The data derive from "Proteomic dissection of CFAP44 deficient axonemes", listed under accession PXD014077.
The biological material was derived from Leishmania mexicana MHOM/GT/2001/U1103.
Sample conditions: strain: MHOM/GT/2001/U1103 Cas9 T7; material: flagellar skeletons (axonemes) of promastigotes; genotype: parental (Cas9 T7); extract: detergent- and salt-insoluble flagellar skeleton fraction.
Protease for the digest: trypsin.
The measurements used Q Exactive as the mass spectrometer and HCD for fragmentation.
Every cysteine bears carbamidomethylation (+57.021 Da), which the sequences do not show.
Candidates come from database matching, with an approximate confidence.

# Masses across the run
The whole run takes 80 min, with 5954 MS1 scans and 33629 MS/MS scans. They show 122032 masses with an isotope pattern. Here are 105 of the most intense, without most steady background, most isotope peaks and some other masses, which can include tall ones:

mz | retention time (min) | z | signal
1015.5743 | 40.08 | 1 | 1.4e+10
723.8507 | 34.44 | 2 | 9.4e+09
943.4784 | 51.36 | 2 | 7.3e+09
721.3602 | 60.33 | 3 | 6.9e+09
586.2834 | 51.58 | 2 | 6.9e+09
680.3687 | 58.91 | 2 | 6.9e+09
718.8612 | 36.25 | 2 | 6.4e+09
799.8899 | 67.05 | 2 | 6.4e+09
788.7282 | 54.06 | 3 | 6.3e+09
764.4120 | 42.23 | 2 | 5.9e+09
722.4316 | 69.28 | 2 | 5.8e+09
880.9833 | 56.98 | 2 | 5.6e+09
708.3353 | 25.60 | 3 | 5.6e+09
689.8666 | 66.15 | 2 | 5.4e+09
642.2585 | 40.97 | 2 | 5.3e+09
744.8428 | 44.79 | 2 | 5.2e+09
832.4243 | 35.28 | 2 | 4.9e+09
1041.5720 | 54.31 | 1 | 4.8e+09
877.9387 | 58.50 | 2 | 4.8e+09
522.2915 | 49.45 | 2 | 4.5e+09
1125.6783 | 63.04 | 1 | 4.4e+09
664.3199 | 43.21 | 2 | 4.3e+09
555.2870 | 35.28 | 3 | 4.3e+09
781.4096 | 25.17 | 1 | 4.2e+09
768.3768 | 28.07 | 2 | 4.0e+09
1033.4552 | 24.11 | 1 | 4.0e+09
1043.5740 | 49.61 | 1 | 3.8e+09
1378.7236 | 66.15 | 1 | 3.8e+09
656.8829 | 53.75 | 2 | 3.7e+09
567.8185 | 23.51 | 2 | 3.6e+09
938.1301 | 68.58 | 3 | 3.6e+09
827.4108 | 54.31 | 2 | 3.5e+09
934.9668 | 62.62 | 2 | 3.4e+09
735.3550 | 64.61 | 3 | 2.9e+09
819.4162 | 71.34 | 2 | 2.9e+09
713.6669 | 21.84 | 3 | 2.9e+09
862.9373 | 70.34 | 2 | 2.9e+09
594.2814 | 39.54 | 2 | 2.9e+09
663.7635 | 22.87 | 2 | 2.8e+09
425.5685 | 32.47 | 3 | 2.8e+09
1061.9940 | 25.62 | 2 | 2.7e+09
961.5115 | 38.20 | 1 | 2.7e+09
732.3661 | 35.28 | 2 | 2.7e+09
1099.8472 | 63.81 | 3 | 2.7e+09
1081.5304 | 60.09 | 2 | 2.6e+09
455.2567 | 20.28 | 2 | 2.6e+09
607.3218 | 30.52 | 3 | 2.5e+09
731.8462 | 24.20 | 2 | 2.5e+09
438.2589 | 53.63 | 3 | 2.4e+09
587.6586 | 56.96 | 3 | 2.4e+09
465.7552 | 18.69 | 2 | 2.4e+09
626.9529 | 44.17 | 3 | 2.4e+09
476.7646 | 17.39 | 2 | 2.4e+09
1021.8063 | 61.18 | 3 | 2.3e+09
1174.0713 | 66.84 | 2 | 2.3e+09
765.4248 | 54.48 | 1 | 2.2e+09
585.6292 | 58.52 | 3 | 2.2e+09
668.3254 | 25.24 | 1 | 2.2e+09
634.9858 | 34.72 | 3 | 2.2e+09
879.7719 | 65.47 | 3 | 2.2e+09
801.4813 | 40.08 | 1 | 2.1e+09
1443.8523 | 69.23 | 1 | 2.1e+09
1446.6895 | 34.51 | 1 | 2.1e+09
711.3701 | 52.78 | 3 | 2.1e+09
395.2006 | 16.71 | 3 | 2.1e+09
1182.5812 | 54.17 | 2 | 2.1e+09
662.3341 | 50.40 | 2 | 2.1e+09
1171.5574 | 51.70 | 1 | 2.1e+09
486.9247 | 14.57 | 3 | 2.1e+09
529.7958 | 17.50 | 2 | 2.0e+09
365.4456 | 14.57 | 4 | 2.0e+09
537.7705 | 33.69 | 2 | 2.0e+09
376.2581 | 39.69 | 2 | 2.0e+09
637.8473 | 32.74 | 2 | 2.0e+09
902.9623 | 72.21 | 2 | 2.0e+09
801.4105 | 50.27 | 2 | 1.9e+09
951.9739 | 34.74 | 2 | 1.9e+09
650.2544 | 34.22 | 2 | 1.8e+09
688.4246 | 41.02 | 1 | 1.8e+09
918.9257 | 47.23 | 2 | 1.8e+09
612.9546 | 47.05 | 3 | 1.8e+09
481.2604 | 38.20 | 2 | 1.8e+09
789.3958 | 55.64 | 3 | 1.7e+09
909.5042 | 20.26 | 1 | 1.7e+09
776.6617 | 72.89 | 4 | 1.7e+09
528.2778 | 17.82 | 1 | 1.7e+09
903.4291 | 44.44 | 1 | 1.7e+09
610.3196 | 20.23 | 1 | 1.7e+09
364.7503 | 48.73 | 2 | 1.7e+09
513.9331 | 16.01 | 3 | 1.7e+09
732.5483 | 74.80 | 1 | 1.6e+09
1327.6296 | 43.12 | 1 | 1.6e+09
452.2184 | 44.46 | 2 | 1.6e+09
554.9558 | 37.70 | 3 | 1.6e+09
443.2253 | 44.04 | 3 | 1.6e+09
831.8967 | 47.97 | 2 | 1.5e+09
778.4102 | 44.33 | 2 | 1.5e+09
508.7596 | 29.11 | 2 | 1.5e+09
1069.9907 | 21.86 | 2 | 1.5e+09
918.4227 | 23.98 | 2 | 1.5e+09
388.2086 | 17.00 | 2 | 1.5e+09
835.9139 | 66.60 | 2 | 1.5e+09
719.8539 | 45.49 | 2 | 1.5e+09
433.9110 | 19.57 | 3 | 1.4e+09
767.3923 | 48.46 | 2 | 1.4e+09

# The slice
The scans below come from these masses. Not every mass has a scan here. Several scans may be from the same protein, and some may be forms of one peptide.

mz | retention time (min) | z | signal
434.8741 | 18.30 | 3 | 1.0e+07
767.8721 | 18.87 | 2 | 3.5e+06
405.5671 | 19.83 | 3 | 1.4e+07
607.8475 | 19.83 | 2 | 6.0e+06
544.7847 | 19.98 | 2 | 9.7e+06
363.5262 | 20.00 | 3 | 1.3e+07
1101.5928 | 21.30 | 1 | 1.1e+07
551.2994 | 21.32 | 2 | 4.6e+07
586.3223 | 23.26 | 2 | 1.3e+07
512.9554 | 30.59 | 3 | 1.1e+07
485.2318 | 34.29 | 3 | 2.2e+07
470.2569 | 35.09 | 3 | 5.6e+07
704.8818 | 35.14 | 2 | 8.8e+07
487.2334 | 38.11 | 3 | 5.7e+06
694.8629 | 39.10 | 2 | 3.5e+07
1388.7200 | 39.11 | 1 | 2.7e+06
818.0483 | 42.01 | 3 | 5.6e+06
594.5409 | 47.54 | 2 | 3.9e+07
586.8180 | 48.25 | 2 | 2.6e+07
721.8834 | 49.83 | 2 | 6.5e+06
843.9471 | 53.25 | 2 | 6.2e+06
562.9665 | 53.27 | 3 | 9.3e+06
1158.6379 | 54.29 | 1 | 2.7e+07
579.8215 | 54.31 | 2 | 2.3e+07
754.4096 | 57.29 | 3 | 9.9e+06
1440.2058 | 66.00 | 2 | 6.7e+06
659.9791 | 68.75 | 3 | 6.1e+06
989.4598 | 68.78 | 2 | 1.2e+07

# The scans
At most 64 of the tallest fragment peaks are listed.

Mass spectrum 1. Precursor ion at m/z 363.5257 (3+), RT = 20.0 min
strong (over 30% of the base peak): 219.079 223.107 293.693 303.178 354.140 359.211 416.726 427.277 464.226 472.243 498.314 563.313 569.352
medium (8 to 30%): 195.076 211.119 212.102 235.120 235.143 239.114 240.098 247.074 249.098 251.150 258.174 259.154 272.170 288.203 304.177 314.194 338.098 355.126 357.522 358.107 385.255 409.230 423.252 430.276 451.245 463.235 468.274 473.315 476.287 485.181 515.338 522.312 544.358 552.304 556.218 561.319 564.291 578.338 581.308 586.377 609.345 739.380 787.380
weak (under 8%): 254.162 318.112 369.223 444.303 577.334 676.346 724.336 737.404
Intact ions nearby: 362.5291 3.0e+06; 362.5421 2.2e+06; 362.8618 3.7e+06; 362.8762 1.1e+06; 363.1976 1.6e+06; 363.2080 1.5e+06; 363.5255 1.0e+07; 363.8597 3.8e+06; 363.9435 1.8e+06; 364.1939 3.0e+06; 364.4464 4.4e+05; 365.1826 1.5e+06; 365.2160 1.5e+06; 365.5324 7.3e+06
Proposed peptide: QQDMAALRR (99%)
Protein: Cilia- and flagella-associated protein 91 (LMXM_32_2220, E9B461)
Peak assignments: 219.079: internal-DM-CO; 239.114: b2-H2O; 240.098: b2-NH3; 247.074: internal-DM; 258.174: y4++; 293.693: y5++; 314.194: y2-NH3; 318.112: internal-DMA; 354.140: b3-H2O; 355.126: b3-NH3; 357.522: precursor-H2O+++; 359.211: y6++; 416.726: y7++; 427.277: y3-NH3; 444.303: y3; 472.243: y8-NH3++; 485.181: b4-H2O; 498.314: y4-NH3; 515.338: y4; 556.218: b5-H2O; 569.352: y5-NH3; 586.377: y5
Another precursor seems to contribute: SYVQSHPLR, charge 3, m/z 362.86; its peaks: 288.203: y2; 385.255: y3; 522.312: y4; 609.345: y5; 737.404: y6

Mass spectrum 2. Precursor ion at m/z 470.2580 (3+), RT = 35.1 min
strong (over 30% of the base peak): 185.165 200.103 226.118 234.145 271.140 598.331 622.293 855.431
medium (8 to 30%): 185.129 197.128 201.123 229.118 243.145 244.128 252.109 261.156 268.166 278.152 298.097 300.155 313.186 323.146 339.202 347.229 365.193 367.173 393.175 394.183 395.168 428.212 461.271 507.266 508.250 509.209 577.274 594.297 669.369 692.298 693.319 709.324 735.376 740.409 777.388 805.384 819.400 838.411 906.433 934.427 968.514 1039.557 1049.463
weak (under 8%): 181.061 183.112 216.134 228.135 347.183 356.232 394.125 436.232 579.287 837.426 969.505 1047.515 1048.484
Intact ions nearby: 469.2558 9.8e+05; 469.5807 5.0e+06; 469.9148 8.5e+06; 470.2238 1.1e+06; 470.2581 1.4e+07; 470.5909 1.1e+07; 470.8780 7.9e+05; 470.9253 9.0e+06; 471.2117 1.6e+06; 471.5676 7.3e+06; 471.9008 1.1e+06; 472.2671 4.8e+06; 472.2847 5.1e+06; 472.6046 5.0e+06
Proposed peptide: AVAGAALDAAHNLSK (99%)
Protein: Cilia- and flagella-associated protein 91 (LMXM_32_2220, E9B461)
Peak assignments: 200.103: internal-AGA; 216.134: y2-H2O; 228.135: internal-VAG; 234.145: y2; 271.140: internal-AGAA; 300.155: internal-ALD; 313.186: internal-GAAL; 323.146: internal-AHN; 347.229: y3; 365.193: internal-HNL; 394.183: internal-AAHN; 395.168: internal-DAAH; 436.232: internal-AHNL; 461.271: y4; 598.331: y5; 740.409: y7; 837.426: y8-H2O; 838.411: y8-NH3; 855.431: y8; 968.514: y9; 1039.557: y10

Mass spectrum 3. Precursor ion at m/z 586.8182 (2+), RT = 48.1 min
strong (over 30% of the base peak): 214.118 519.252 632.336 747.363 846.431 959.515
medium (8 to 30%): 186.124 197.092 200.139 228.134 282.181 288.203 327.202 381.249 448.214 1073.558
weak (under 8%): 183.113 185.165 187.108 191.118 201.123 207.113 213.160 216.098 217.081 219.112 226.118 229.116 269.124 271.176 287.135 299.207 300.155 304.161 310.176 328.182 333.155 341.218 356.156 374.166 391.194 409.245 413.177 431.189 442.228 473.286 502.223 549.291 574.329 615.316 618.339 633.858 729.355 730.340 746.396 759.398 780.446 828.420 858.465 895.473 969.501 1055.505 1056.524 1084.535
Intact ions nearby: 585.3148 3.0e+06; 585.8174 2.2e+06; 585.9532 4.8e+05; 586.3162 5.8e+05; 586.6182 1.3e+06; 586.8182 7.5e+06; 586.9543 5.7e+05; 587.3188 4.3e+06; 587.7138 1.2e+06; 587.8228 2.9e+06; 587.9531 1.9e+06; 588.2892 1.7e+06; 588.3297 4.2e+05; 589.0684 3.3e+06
Proposed peptide: VNLVDLAGSER (99%)
Protein: Kinesin (LMXM_19_0700, E9AS22)
Peak assignments: 185.165: internal-LV-CO; 186.124: a2; 197.092: b2-NH3; 200.139: internal-NL-CO; 201.123: internal-DL-CO; 213.160: internal-LV; 214.118: b2; 216.098: internal-AGS; 217.081: internal-SE; 228.134: internal-NL; 229.116: internal-DL; 287.135: y2-NH3; 299.207: a3; 300.155: internal-DLA; 304.161: y2; 310.176: b3-NH3; 327.202: b3; 374.166: y3-NH3; 391.194: y3; 409.245: b4-NH3; 431.189: y4-NH3; 442.228: internal-NLVD; 448.214: y4; 502.223: y5-NH3; 519.252: y5; 632.336: y6; 729.355: y7-H2O; 730.340: y7-NH3; 747.363: y7; 828.420: y8-H2O; 846.431: y8; 959.515: y9; 1056.524: y10-NH3; 1073.558: y10

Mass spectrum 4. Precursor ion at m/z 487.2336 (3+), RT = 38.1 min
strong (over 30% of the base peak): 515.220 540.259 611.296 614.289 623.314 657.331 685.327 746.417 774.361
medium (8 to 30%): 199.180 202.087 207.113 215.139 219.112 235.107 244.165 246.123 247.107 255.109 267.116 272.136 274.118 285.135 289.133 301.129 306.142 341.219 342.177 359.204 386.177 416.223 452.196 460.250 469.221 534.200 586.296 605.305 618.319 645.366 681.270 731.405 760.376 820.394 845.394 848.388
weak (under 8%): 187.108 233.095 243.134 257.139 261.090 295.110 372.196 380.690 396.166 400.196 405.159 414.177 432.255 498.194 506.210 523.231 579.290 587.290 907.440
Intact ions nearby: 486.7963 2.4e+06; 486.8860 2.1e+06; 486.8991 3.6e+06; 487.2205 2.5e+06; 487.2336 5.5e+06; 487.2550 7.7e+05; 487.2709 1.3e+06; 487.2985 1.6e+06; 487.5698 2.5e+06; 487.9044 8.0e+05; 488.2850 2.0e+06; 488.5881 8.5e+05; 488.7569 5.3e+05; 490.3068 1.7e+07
Proposed peptide: DRNEVAYAAYMR selected as M+1 (99%)
Protein: Cilia- and flagella-associated protein 91 (LMXM_32_2220, E9B461)
Peak assignments: 207.113: internal-AY-CO; 235.107: internal-AY; 255.109: b2-NH3; 267.116: internal-YM-CO; 272.136: b2; 289.133: y2-NH3; 295.110: internal-YM; 306.142: internal-AYA; 386.177: b3; 400.196: internal-RNE; 452.196: y3-NH3; 469.221: y3; 498.194: b4-NH3; 515.220: b4; 523.231: y4-NH3; 540.259: y4; 586.296: a5; 611.296: y5; 614.289: b5; 657.331: a6; 685.327: b6; 774.361: y6; 820.394: a7; 845.394: y7; 848.388: b7

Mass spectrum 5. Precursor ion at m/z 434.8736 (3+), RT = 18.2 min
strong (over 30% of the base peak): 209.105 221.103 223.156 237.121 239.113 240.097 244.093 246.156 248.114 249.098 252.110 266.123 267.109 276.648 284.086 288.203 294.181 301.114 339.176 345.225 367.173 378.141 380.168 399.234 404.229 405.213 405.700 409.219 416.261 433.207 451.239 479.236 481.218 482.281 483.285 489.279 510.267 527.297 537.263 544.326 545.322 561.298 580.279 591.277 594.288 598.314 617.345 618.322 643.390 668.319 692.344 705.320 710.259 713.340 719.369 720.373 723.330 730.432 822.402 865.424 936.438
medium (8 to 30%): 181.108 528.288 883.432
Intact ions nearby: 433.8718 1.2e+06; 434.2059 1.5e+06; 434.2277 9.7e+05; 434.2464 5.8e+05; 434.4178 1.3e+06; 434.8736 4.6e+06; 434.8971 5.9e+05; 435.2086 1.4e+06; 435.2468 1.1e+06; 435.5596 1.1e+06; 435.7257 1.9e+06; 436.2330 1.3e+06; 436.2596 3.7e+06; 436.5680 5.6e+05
Proposed peptide: TGAHNVEGDQFK (99%)
Protein: Kinesin (LMXM_19_0700, E9AS22)
Peak assignments: 266.123: internal-GAH; 294.181: y2; 301.114: internal-GDQ; 339.176: a4; 367.173: b4; 380.168: internal-GAHN; 404.229: y3-H2O; 405.213: y3-NH3; 481.218: b5; 537.263: y4; 580.279: b6; 594.288: y5; 705.320: y6-H2O; 723.330: y6; 822.402: y7; 936.438: y8

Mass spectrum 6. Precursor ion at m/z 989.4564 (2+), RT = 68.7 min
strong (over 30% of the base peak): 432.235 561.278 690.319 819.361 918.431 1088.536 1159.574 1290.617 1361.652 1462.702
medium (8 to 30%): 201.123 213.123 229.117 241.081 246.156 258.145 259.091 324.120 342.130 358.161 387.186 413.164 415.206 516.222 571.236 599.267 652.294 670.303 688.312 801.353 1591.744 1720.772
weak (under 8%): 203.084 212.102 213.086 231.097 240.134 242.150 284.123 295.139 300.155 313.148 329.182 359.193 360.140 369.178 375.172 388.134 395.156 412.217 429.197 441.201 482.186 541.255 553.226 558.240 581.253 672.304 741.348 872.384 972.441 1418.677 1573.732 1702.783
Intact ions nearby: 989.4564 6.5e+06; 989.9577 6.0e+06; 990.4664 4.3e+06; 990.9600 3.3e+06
Proposed peptide: SAVEETAMAVAVEEEWAR (90%)
Protein: Cilia- and flagella-associated protein 91 (LMXM_32_2220, E9B461)
Peak assignments: 201.123: internal-VE-CO; 203.084: internal-AM; 213.086: internal-ET-H2O; 229.117: internal-VE; 231.097: internal-ET; 240.134: b3-H2O; 241.081: internal-EE-H2O; 242.150: internal-AVA; 246.156: y2; 258.145: b3; 259.091: internal-EE; 300.155: internal-AVE; 342.130: internal-EET-H2O; 358.161: internal-VEE; 359.193: a4; 360.140: internal-EET; 369.178: b4-H2O; 375.172: internal-TAMA; 387.186: b4; 388.134: internal-EEE; 415.206: y3-NH3; 429.197: internal-AVEE; 432.235: y3; 561.278: y4; 599.267: b6-H2O; 670.303: b7-H2O; 672.304: y5-H2O; 688.312: b7; 690.319: y5; 801.353: b8-H2O; 819.361: b8; 872.384: b9-H2O; 918.431: y7; 972.441: y8-NH3; 1088.536: y9; 1159.574: b12; 1290.617: y11; 1361.652: y12; 1462.702: y13; 1573.732: y14-H2O; 1591.744: y14; 1702.783: y15-H2O; 1720.772: y15

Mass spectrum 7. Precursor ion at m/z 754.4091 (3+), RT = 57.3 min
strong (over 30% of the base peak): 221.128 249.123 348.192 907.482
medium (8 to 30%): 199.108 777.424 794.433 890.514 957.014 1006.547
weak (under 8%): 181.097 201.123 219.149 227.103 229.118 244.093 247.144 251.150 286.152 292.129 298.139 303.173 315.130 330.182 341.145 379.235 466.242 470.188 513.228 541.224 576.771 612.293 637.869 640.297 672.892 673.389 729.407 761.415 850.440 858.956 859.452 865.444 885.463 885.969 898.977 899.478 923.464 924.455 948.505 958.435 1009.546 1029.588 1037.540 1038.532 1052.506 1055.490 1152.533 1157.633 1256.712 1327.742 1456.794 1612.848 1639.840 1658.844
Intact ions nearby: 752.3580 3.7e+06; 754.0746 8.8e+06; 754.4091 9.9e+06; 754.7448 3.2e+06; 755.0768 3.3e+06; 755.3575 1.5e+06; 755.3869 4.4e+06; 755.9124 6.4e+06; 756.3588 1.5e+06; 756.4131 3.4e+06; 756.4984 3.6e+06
Proposed peptide: TFVVPENEAVQRLPTLYQR selected as M+1 (99%)
Protein: Cilia- and flagella-associated protein 91 (LMXM_32_2220, E9B461)
Peak assignments: 181.097: internal-PT-H2O; 199.108: internal-PT; 219.149: internal-FV-CO; 221.128: a2; 227.103: internal-PE; 244.093: internal-EN; 247.144: internal-FV; 249.123: b2; 286.152: y2-NH3; 292.129: internal-YQ; 315.130: internal-NEA; 330.182: b3-H2O; 341.145: internal-PEN; 348.192: b3; 466.242: y3; 470.188: internal-PENE; 541.224: internal-PENEA; 640.297: internal-PENEAV; 672.892: y11++; 673.389: y11++ 13C; 777.424: y6; 794.433: y13++; 850.440: y14-NH3++; 858.956: y14++; 859.452: y14++ 13C; 890.514: y7; 898.977: y15-NH3++; 899.478: y15-NH3++ 13C; 907.482: y15++; 948.505: y16-NH3++; 957.014: y16++; 1006.547: y17++; 1029.588: y8-NH3; 1157.633: y9-NH3; 1256.712: y10-NH3; 1327.742: y11-NH3; 1456.794: y12-NH3

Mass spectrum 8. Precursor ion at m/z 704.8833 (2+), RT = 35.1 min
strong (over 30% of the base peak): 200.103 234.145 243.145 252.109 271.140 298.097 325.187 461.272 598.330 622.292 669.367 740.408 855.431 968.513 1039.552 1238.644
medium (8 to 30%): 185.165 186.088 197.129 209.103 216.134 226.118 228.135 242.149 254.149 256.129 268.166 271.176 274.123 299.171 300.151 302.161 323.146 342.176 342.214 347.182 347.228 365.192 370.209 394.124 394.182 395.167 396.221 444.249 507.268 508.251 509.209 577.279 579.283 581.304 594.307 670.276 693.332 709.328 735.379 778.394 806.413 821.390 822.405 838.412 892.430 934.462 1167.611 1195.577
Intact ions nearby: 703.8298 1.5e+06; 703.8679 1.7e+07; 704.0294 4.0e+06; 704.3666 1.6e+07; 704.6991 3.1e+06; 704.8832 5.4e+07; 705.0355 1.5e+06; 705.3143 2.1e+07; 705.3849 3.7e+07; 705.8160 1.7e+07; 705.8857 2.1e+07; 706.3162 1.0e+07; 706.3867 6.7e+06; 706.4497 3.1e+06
Same neutral mass as scan 2, at another charge and at about the same time. Recurring here: scan 2's y2, y3, y4, y5, y8, y9 and y10.
Proposed peptide: AVAGAALDAAHNLSK (99%)
Protein: Cilia- and flagella-associated protein 91 (LMXM_32_2220, E9B461)
Peak assignments: 200.103: internal-AGA; 216.134: y2-H2O; 228.135: internal-VAG; 234.145: y2; 242.149: b3; 271.140: internal-AGAA; 271.176: a4; 299.171: b4; 323.146: internal-AHN; 342.214: a5; 347.228: y3; 365.192: internal-HNL; 370.209: b5; 394.182: internal-AAHN; 395.167: internal-DAAH; 444.249: y4-NH3; 461.272: y4; 581.304: y5-NH3; 598.330: y5; 838.412: y8-NH3; 855.431: y8; 968.513: y9; 1039.552: y10; 1167.611: y12; 1238.644: y13

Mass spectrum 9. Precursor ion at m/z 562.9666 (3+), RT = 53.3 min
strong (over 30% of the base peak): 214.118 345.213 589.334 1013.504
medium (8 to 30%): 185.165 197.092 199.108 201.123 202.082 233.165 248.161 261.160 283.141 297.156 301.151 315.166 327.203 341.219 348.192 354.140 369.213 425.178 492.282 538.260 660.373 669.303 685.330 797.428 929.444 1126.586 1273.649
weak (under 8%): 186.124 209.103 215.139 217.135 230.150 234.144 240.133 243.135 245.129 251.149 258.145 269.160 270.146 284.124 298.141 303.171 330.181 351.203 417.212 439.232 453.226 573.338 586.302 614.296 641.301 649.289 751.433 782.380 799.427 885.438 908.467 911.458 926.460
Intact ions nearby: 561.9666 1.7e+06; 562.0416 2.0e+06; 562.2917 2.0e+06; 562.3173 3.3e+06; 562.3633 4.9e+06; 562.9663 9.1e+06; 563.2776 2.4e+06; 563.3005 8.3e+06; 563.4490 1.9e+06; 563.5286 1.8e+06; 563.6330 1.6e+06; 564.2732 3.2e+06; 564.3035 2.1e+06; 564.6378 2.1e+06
Proposed peptide: VNSLFLSEHAPFPTK (99%)
Protein: Poly(A)-binding protein (LMXM_25_0080, E9AX84)
Peak assignments: 186.124: a2; 197.092: b2-NH3; 199.108: internal-PT; 201.123: internal-SL; 202.082: internal-NS; 209.103: internal-HA; 214.118: b2; 217.135: internal-PF-CO; 230.150: y2-H2O; 233.165: internal-LF-CO; 245.129: internal-PF; 248.161: y2; 261.160: internal-LF; 283.141: b3-H2O; 284.124: b3-NH3; 297.156: internal-NSL-H2O; 301.151: b3; 315.166: internal-NSL; 327.203: y3-H2O; 330.181: internal-SLF-H2O; 345.213: y3; 348.192: internal-SLF; 354.140: internal-SEH; 425.178: internal-SEHA; 453.226: internal-HAPF; 492.282: y4; 589.334: y5; 660.373: y6; 797.428: y7; 908.467: y8-H2O; 1013.504: y9; 1126.586: y10; 1273.649: y11

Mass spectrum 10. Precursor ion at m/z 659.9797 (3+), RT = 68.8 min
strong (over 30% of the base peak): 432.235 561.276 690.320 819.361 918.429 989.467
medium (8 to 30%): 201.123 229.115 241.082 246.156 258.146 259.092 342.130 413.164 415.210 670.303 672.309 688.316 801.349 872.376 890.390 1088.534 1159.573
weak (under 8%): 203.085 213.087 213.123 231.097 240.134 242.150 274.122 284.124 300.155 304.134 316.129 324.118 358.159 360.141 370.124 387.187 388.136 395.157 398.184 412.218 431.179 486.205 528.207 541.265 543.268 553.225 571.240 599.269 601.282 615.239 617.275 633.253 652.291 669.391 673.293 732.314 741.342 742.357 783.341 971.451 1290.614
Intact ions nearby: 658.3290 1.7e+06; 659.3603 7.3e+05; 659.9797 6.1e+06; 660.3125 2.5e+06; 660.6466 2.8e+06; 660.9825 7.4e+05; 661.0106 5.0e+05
Same neutral mass as scan 6, in a different charge state and at about the same time. Shared peaks include that scan's b12, y2, y3, y4, y5, y7, y9 and y11.
Proposed peptide: SAVEETAMAVAVEEEWAR (99%)
Protein: Cilia- and flagella-associated protein 91 (LMXM_32_2220, E9B461)
Peak assignments: 203.085: internal-AM; 213.087: internal-ET-H2O; 231.097: internal-ET; 240.134: b3-H2O; 241.082: internal-EE-H2O; 242.150: internal-AVA; 246.156: y2; 258.146: b3; 259.092: internal-EE; 274.122: internal-AMA; 300.155: internal-AVE; 304.134: internal-TAM; 316.129: internal-EW; 342.130: internal-EET-H2O; 358.159: internal-VEE; 360.141: internal-EET; 370.124: internal-EEE-H2O; 387.187: b4; 388.136: internal-EEE; 415.210: y3-NH3; 431.179: internal-EETA; 432.235: y3; 543.268: y4-H2O; 561.276: y4; 599.269: b6-H2O; 617.275: b6; 670.303: b7-H2O; 672.309: y5-H2O; 673.293: y5-NH3; 688.316: b7; 690.320: y5; 801.349: b8-H2O; 819.361: b8; 872.376: b9-H2O; 890.390: b9; 918.429: y7; 971.451: b10-H2O; 989.467: b10; 1088.534: y9; 1159.573: b12; 1290.614: y11

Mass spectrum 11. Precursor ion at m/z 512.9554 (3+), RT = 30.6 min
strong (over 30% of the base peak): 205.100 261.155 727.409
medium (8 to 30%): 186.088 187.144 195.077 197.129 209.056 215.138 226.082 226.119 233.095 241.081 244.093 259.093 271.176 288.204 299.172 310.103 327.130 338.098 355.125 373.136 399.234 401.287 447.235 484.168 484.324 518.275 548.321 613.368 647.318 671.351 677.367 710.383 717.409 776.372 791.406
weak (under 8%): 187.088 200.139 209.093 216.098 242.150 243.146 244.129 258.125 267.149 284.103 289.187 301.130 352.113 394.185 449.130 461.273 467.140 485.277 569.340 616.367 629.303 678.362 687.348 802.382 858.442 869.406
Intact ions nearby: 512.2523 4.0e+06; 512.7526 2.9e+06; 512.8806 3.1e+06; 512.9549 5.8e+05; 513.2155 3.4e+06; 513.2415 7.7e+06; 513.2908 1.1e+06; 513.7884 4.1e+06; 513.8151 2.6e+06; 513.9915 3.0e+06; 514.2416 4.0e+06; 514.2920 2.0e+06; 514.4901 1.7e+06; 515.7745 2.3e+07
Proposed peptide: KAVAGAALDAAHNLSK (30%) / LQPTQHRLMTRR (5%) / anything else (65%)
Different peptides fit this precursor.
Protein: Cilia- and flagella-associated protein 91 (LMXM_32_2220, E9B461), if the peptide is right
Peak assignments, assuming the first: 200.139: b2; 399.234: b9++; 461.273: y4; 569.340: b7
Another precursor seems to contribute: TMNEM[+15.9949]IIR, charge 2, m/z 512.25; its peaks: 233.095: b2; 288.204: y2; 401.287: y3; 548.321: y4; 677.367: y5; 791.406: y6

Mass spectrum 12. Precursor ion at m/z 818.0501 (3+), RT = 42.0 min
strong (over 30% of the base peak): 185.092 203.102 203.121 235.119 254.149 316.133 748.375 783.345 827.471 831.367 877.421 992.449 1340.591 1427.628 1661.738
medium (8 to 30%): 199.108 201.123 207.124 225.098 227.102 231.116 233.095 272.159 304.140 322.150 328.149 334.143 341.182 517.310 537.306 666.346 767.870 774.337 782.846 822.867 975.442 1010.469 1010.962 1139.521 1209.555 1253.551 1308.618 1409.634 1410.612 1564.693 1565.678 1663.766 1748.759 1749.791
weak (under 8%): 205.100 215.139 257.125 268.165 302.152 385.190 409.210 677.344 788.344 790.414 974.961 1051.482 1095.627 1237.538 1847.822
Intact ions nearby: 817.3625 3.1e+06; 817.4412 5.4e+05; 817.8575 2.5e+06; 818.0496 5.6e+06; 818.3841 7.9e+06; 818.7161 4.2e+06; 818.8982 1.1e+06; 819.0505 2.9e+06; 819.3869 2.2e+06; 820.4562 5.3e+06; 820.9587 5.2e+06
Proposed peptide: TTMVATVSPHSSNFDEACQTLR (99%)
Protein: Kinesin (LMXM_19_0700, E9AS22)
Peak assignments: 185.092: b2-H2O; 201.123: internal-TV; 203.102: b2; 203.121: internal-MV-CO; 205.100: internal-TM-CO; 207.124: internal-PH-CO; 215.139: internal-TL; 225.098: internal-HS; 231.116: internal-MV; 233.095: internal-TM; 235.119: internal-PH; 254.149: internal-VAT-H2O; 272.159: internal-VAT; 302.152: internal-MVA; 304.140: internal-SPH-H2O; 316.133: b3-H2O; 322.150: internal-SPH; 334.143: b3; 517.310: y4; 677.344: y5; 748.375: y6; 774.337: y13-NH3++; 782.846: y13++; 783.345: y13++ 13C; 788.344: b15++; 822.867: y14-NH3++; 831.367: y14++; 877.421: y7; 974.961: y17++; 992.449: y8; 1010.469: y18++; 1010.962: y18++ 13C; 1051.482: y19-NH3++; 1139.521: y9; 1253.551: y10; 1340.591: y11; 1409.634: y12-H2O; 1410.612: y12-NH3; 1427.628: y12; 1564.693: y13; 1661.738: y14; 1748.759: y15; 1847.822: y16
Another precursor seems to contribute: TPEVDDEALEKFDK, charge 2, m/z 818.39; its peaks: 199.108: b2; 328.149: b3; 409.210: y3; 537.306: y4; 666.346: y5

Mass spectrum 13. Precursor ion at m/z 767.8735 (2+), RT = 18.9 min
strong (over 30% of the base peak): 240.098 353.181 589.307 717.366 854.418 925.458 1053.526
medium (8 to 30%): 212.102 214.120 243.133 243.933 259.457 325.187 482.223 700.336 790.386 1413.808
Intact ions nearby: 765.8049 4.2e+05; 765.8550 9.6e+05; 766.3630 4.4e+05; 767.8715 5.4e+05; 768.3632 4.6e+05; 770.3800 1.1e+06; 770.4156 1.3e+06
Proposed peptide: [-17.0265]-QQLEQAHQSAQQR (99%)
Protein: Kinesin (LMXM_19_0700, E9AS22)
Peak assignments: 212.102: a2; 240.098: b2; 243.133: internal-LE; 325.187: a3; 353.181: b3; 482.223: b4; 589.307: y5; 700.336: y6-NH3; 717.366: y6; 854.418: y7; 925.458: y8; 1053.526: y9

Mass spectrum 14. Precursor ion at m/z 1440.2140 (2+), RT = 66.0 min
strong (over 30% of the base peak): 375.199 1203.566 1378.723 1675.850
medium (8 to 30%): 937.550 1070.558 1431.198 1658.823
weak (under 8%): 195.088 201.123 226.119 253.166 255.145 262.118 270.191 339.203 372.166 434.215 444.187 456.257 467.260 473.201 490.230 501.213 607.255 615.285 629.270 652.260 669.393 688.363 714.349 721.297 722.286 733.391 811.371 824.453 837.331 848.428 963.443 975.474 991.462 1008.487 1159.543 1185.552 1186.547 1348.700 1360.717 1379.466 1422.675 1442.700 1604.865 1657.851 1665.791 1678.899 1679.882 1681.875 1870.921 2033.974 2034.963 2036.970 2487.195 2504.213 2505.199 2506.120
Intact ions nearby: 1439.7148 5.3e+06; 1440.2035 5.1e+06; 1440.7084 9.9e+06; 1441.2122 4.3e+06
Proposed peptide: QAFNYDIRPQLLTDPMGTEVVDAER selected as M+1 (90%)
Protein: Cilia- and flagella-associated protein 91 (LMXM_32_2220, E9B461)
Peak assignments: 226.119: internal-PQ; 262.118: internal-FN; 270.191: internal-IR; 339.203: internal-PQL; 375.199: y3; 444.187: b4-NH3; 473.201: y4-NH3; 490.230: y4; 607.255: b5-NH3; 615.285: internal-PMGTEV; 688.363: y6; 721.297: b6-H2O; 975.474: y9; 991.462: b8-NH3; 1008.487: b8; 1070.558: y19++; 1185.552: y11-H2O; 1186.547: y11-NH3; 1203.566: y11; 1431.198: precursor-NH3++; 1658.823: b14-NH3; 1675.850: b14; 1870.921: y17; 2487.195: b22-NH3; 2504.213: b22; 2505.199: b22 13C

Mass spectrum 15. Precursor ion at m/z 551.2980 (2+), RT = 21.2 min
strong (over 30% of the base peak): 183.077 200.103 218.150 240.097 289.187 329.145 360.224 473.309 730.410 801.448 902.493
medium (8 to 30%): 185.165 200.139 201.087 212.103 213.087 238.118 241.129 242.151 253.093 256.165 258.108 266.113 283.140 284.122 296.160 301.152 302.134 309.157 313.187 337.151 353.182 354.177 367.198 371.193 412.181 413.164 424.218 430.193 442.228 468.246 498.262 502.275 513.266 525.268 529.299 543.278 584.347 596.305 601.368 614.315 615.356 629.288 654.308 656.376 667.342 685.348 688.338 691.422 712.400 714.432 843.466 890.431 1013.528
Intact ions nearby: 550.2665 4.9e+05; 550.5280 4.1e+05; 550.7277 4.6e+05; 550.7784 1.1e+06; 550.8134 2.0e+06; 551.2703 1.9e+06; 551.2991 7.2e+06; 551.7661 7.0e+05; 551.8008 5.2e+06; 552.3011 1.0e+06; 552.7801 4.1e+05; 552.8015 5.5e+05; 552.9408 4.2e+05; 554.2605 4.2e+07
Proposed peptide: AQTAEQLAAAK (99%)
Protein: Cilia- and flagella-associated protein 91 (LMXM_32_2220, E9B461)
Peak assignments: 183.077: b2-NH3; 200.103: b2; 200.139: y2-H2O; 201.087: internal-AE; 218.150: y2; 240.097: internal-EQ-H2O; 242.151: internal-QL; 256.165: internal-LAA; 258.108: internal-EQ; 283.140: b3-H2O; 284.122: b3-NH3; 289.187: y3; 301.152: b3; 302.134: internal-TAE; 313.187: internal-QLA; 329.145: internal-AEQ; 353.182: internal-EQL-H2O; 354.177: b4-H2O; 360.224: y4; 371.193: internal-EQL; 430.193: internal-QTAE; 442.228: internal-AEQL; 473.309: y5; 601.368: y6; 629.288: b6; 712.400: y7-H2O; 730.410: y7; 801.448: y8; 902.493: y9; 1013.528: y10-NH3

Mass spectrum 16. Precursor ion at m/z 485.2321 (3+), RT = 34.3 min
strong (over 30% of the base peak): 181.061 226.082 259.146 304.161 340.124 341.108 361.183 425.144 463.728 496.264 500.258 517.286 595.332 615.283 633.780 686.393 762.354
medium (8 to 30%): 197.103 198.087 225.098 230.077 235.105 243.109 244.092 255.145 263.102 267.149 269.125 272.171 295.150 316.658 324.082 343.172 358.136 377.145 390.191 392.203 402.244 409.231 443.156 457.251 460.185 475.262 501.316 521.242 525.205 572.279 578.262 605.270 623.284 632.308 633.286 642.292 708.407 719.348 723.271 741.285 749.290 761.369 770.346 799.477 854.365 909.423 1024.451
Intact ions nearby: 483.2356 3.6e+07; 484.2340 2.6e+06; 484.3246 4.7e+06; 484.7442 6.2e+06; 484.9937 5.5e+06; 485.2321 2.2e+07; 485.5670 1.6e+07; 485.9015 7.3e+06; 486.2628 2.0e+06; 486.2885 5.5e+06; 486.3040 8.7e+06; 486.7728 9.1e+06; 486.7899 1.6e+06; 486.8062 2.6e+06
Proposed peptide: AVQNDFFDGRER (99%)
Protein: Cilia- and flagella-associated protein 91 (LMXM_32_2220, E9B461)
Peak assignments: 230.077: internal-ND; 243.109: internal-QN; 259.146: y4++; 263.102: internal-DF; 304.161: y2; 316.658: y5++; 343.172: internal-GRE; 358.136: internal-QND; 377.145: internal-NDF; 390.191: y6++; 463.728: y7++; 500.258: y4-NH3; 517.286: y4; 521.242: y8++; 578.262: y9++; 615.283: y5-NH3; 632.308: y5; 633.286: y10-H2O++; 633.780: y10-NH3++; 642.292: y10++; 761.369: y6-H2O; 762.354: y6-NH3; 909.423: y7-NH3; 1024.451: y8-NH3
Another precursor seems to contribute: VALGQVGAVR, charge 2, m/z 485.30; its peaks: 402.244: y4; 501.316: y5; 686.393: y7; 799.477: y8

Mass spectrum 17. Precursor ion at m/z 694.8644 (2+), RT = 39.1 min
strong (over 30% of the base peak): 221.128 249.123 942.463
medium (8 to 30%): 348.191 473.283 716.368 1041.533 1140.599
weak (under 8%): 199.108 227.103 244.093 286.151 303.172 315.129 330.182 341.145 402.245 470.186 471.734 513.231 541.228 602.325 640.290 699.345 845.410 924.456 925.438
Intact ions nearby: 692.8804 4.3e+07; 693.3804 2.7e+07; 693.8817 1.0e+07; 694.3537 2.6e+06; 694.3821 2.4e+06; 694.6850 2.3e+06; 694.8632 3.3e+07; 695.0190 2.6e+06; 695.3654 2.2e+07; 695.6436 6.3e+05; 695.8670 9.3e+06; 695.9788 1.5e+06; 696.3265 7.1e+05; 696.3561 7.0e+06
Proposed peptide: TFVVPENEAVQR (99%)
Protein: Cilia- and flagella-associated protein 91 (LMXM_32_2220, E9B461)
Peak assignments: 199.108: internal-PE-CO; 221.128: a2; 227.103: internal-PE; 244.093: internal-EN; 249.123: b2; 286.151: y2-NH3; 315.129: internal-NEA; 330.182: b3-H2O; 341.145: internal-PEN; 348.191: b3; 402.245: y3; 470.186: internal-PENE; 471.734: y8++; 473.283: y4; 541.228: internal-PENEA; 602.325: y5; 640.290: internal-PENEAV; 699.345: y6-NH3; 716.368: y6; 845.410: y7; 924.456: y8-H2O; 925.438: y8-NH3; 942.463: y8; 1041.533: y9; 1140.599: y10

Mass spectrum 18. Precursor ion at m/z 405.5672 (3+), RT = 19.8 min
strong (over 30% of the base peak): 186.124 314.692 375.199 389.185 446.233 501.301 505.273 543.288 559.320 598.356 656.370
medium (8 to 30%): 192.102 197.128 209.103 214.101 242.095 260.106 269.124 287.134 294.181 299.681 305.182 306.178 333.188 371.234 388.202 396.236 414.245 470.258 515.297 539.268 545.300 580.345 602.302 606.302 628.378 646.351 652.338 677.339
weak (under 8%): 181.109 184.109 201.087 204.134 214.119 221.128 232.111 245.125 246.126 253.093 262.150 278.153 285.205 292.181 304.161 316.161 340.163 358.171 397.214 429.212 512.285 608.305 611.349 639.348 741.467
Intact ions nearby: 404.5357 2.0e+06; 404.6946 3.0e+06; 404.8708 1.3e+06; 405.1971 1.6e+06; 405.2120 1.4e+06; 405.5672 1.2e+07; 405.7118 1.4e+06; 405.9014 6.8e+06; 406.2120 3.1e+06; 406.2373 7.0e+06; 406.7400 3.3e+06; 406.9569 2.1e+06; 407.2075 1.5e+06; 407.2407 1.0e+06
Proposed peptide: RKEELLAAER (99%)
Protein: Cilia- and flagella-associated protein 91 (LMXM_32_2220, E9B461)
Peak assignments: 285.205: b2; 287.134: y2-NH3; 304.161: y2; 358.171: y3-NH3; 375.199: y3; 396.236: b3-H2O; 397.214: b3-NH3; 414.245: b3; 429.212: y4-NH3; 446.233: y4; 543.288: b4; 559.320: y5; 628.378: a5; 639.348: b5-NH3; 656.370: b5

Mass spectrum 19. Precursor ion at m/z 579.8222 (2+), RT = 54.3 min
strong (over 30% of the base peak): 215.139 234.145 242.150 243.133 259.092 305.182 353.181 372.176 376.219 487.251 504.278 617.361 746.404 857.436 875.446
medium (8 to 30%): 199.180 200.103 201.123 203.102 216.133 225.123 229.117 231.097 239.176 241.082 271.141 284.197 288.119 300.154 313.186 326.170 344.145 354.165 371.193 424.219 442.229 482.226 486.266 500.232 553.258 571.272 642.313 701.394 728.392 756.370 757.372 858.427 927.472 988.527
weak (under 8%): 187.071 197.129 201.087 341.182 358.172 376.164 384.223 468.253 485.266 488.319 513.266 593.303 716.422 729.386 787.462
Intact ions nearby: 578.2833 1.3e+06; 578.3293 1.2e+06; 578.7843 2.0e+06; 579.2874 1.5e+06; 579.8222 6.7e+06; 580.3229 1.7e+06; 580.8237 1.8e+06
Proposed peptide: GLIEELQAASK (99%)
Protein: Cilia- and flagella-associated protein 91 (LMXM_32_2220, E9B461)
Peak assignments: 200.103: internal-QA; 215.139: internal-IE-CO; 216.133: y2-H2O; 225.123: internal-IE-H2O; 231.097: internal-EE-CO; 234.145: y2; 241.082: internal-EE-H2O; 242.150: internal-LQ; 243.133: internal-IE; 259.092: internal-EE; 271.141: internal-QAA; 284.197: b3; 305.182: y3; 313.186: internal-LQA; 353.181: internal-ELQ-H2O; 354.165: internal-IEE-H2O; 358.172: internal-QAAS; 371.193: internal-ELQ; 372.176: internal-IEE; 376.219: y4; 384.223: internal-LQAA; 442.229: internal-ELQA; 486.266: y5-H2O; 487.251: y5-NH3; 500.232: internal-EELQ; 504.278: y5; 617.361: y6; 728.392: y7-H2O; 746.404: y7; 857.436: y8-H2O; 858.427: y8-NH3; 875.446: y8; 988.527: y9

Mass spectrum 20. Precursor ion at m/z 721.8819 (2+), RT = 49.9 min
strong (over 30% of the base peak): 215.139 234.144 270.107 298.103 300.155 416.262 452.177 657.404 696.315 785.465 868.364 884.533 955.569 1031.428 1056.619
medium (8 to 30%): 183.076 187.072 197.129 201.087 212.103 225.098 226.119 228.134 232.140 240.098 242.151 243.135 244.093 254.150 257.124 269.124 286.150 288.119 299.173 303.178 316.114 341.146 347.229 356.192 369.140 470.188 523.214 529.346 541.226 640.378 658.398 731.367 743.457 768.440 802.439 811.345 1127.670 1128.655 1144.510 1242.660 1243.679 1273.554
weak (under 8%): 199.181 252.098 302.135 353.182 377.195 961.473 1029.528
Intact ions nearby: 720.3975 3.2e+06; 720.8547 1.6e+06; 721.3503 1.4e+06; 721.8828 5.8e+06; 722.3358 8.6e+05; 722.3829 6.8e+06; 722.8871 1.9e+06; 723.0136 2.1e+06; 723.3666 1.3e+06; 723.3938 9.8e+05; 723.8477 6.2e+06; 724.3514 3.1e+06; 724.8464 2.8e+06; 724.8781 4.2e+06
Proposed peptide: EADATAVQQILQR (99%)
Protein: Kinesin (LMXM_19_0700, E9AS22)
Peak assignments: 183.076: b2-H2O; 187.072: internal-AD; 201.087: b2; 228.134: internal-VQ; 242.151: internal-QI; 257.124: internal-QQ; 286.150: y2-NH3; 288.119: a3; 298.103: b3-H2O; 299.173: internal-AVQ; 303.178: y2; 316.114: b3; 356.192: internal-VQQ; 369.140: b4-H2O; 416.262: y3; 470.188: b5-H2O; 529.346: y4; 541.226: b6-H2O; 640.378: y5-NH3; 657.404: y5; 768.440: y6-NH3; 785.465: y6; 884.533: y7; 955.569: y8; 1056.619: y9

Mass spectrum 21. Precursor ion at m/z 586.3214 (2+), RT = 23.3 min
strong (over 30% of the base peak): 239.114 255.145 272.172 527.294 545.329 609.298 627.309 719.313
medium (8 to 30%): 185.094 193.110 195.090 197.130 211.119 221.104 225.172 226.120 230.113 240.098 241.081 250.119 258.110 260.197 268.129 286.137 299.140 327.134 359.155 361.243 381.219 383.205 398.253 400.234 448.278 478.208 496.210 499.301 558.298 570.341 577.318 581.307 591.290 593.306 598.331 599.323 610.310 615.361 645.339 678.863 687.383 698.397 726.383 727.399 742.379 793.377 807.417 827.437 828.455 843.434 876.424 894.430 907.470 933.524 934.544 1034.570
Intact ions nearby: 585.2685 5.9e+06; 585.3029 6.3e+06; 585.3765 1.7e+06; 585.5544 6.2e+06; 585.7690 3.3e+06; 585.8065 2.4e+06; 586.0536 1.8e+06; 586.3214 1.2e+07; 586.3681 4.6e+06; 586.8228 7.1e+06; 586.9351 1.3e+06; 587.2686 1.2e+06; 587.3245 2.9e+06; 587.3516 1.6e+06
Proposed peptide: HTSSTLPSTLK (99%)
Protein: Kinesin (LMXM_19_0700, E9AS22)
Peak assignments: 211.119: a2; 221.104: b2-H2O; 239.114: b2; 260.197: y2; 268.129: internal-PST-H2O; 286.137: internal-PST; 361.243: y3; 448.278: y4; 496.210: b5-H2O; 545.329: y5; 577.318: precursor-H2O++; 609.298: b6-H2O; 627.309: b6; 793.377: b8-H2O; 894.430: b9-H2O; 933.524: y9; 1034.570: y10

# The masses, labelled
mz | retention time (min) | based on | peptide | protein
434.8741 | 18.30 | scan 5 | TGAHNVEGDQFK | Kinesin (E9AS22)
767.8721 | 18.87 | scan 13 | [-17.0265]-QQLEQAHQSAQQR | Kinesin (E9AS22)
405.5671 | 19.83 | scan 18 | RKEELLAAER | Cilia- and flagella-associated protein 91 (E9B461)
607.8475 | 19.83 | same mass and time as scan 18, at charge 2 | RKEELLAAER | Cilia- and flagella-associated protein 91 (E9B461)
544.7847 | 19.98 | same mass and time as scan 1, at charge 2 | QQDMAALRR | Cilia- and flagella-associated protein 91 (E9B461)
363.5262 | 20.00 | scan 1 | QQDMAALRR | Cilia- and flagella-associated protein 91 (E9B461)
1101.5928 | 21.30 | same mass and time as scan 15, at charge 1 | AQTAEQLAAAK | Cilia- and flagella-associated protein 91 (E9B461)
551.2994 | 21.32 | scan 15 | AQTAEQLAAAK | Cilia- and flagella-associated protein 91 (E9B461)
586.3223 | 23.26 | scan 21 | HTSSTLPSTLK | Kinesin (E9AS22)
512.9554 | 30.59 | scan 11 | KAVAGAALDAAHNLSK (only a guess) | Cilia- and flagella-associated protein 91 (E9B461), if the peptide is right
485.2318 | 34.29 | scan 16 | AVQNDFFDGRER | Cilia- and flagella-associated protein 91 (E9B461)
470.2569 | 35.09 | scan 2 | AVAGAALDAAHNLSK | Cilia- and flagella-associated protein 91 (E9B461)
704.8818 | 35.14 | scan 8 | AVAGAALDAAHNLSK | Cilia- and flagella-associated protein 91 (E9B461)
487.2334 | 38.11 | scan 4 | DRNEVAYAAYMR selected as M+1 | Cilia- and flagella-associated protein 91 (E9B461)
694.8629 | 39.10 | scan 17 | TFVVPENEAVQR | Cilia- and flagella-associated protein 91 (E9B461)
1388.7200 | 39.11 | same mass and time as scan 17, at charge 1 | TFVVPENEAVQR | Cilia- and flagella-associated protein 91 (E9B461)
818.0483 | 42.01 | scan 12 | TTMVATVSPHSSNFDEACQTLR | Kinesin (E9AS22)
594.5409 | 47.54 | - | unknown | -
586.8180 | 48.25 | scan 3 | VNLVDLAGSER | Kinesin (E9AS22)
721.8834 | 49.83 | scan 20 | EADATAVQQILQR | Kinesin (E9AS22)
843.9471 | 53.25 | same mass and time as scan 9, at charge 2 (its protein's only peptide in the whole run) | VNSLFLSEHAPFPTK | Poly(A)-binding protein (E9AX84) (rests on one peptide)
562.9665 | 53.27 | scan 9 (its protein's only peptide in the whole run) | VNSLFLSEHAPFPTK | Poly(A)-binding protein (E9AX84) (rests on one peptide)
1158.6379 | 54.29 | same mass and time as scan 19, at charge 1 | GLIEELQAASK | Cilia- and flagella-associated protein 91 (E9B461)
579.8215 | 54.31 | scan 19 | GLIEELQAASK | Cilia- and flagella-associated protein 91 (E9B461)
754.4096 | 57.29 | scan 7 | TFVVPENEAVQRLPTLYQR selected as M+1 | Cilia- and flagella-associated protein 91 (E9B461)
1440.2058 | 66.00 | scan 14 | QAFNYDIRPQLLTDPMGTEVVDAER selected as M+1 | Cilia- and flagella-associated protein 91 (E9B461)
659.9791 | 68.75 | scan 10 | SAVEETAMAVAVEEEWAR | Cilia- and flagella-associated protein 91 (E9B461)
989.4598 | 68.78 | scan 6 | SAVEETAMAVAVEEEWAR | Cilia- and flagella-associated protein 91 (E9B461)

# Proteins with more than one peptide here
- Scans 1, 2, 4, 6, 7, 8, 10, 14, 15, 16, 17, 18 and 19: 11 peptides of Cilia- and flagella-associated protein 91 (LMXM_32_2220, E9B461). These scans cover residues 400-424, 435-453, 532-543, 546-577, 607-615, 643-654, 670-687 and 734-748 of its 755 residues. Scan 11 may belong here too.
- Scans 3, 5, 12, 13, 20 and 21: 6 peptides of Kinesin (LMXM_19_0700, E9AS22). These scans cover residues 443-465, 517-538, 624-634 and 1469-1494 of its 2277 residues.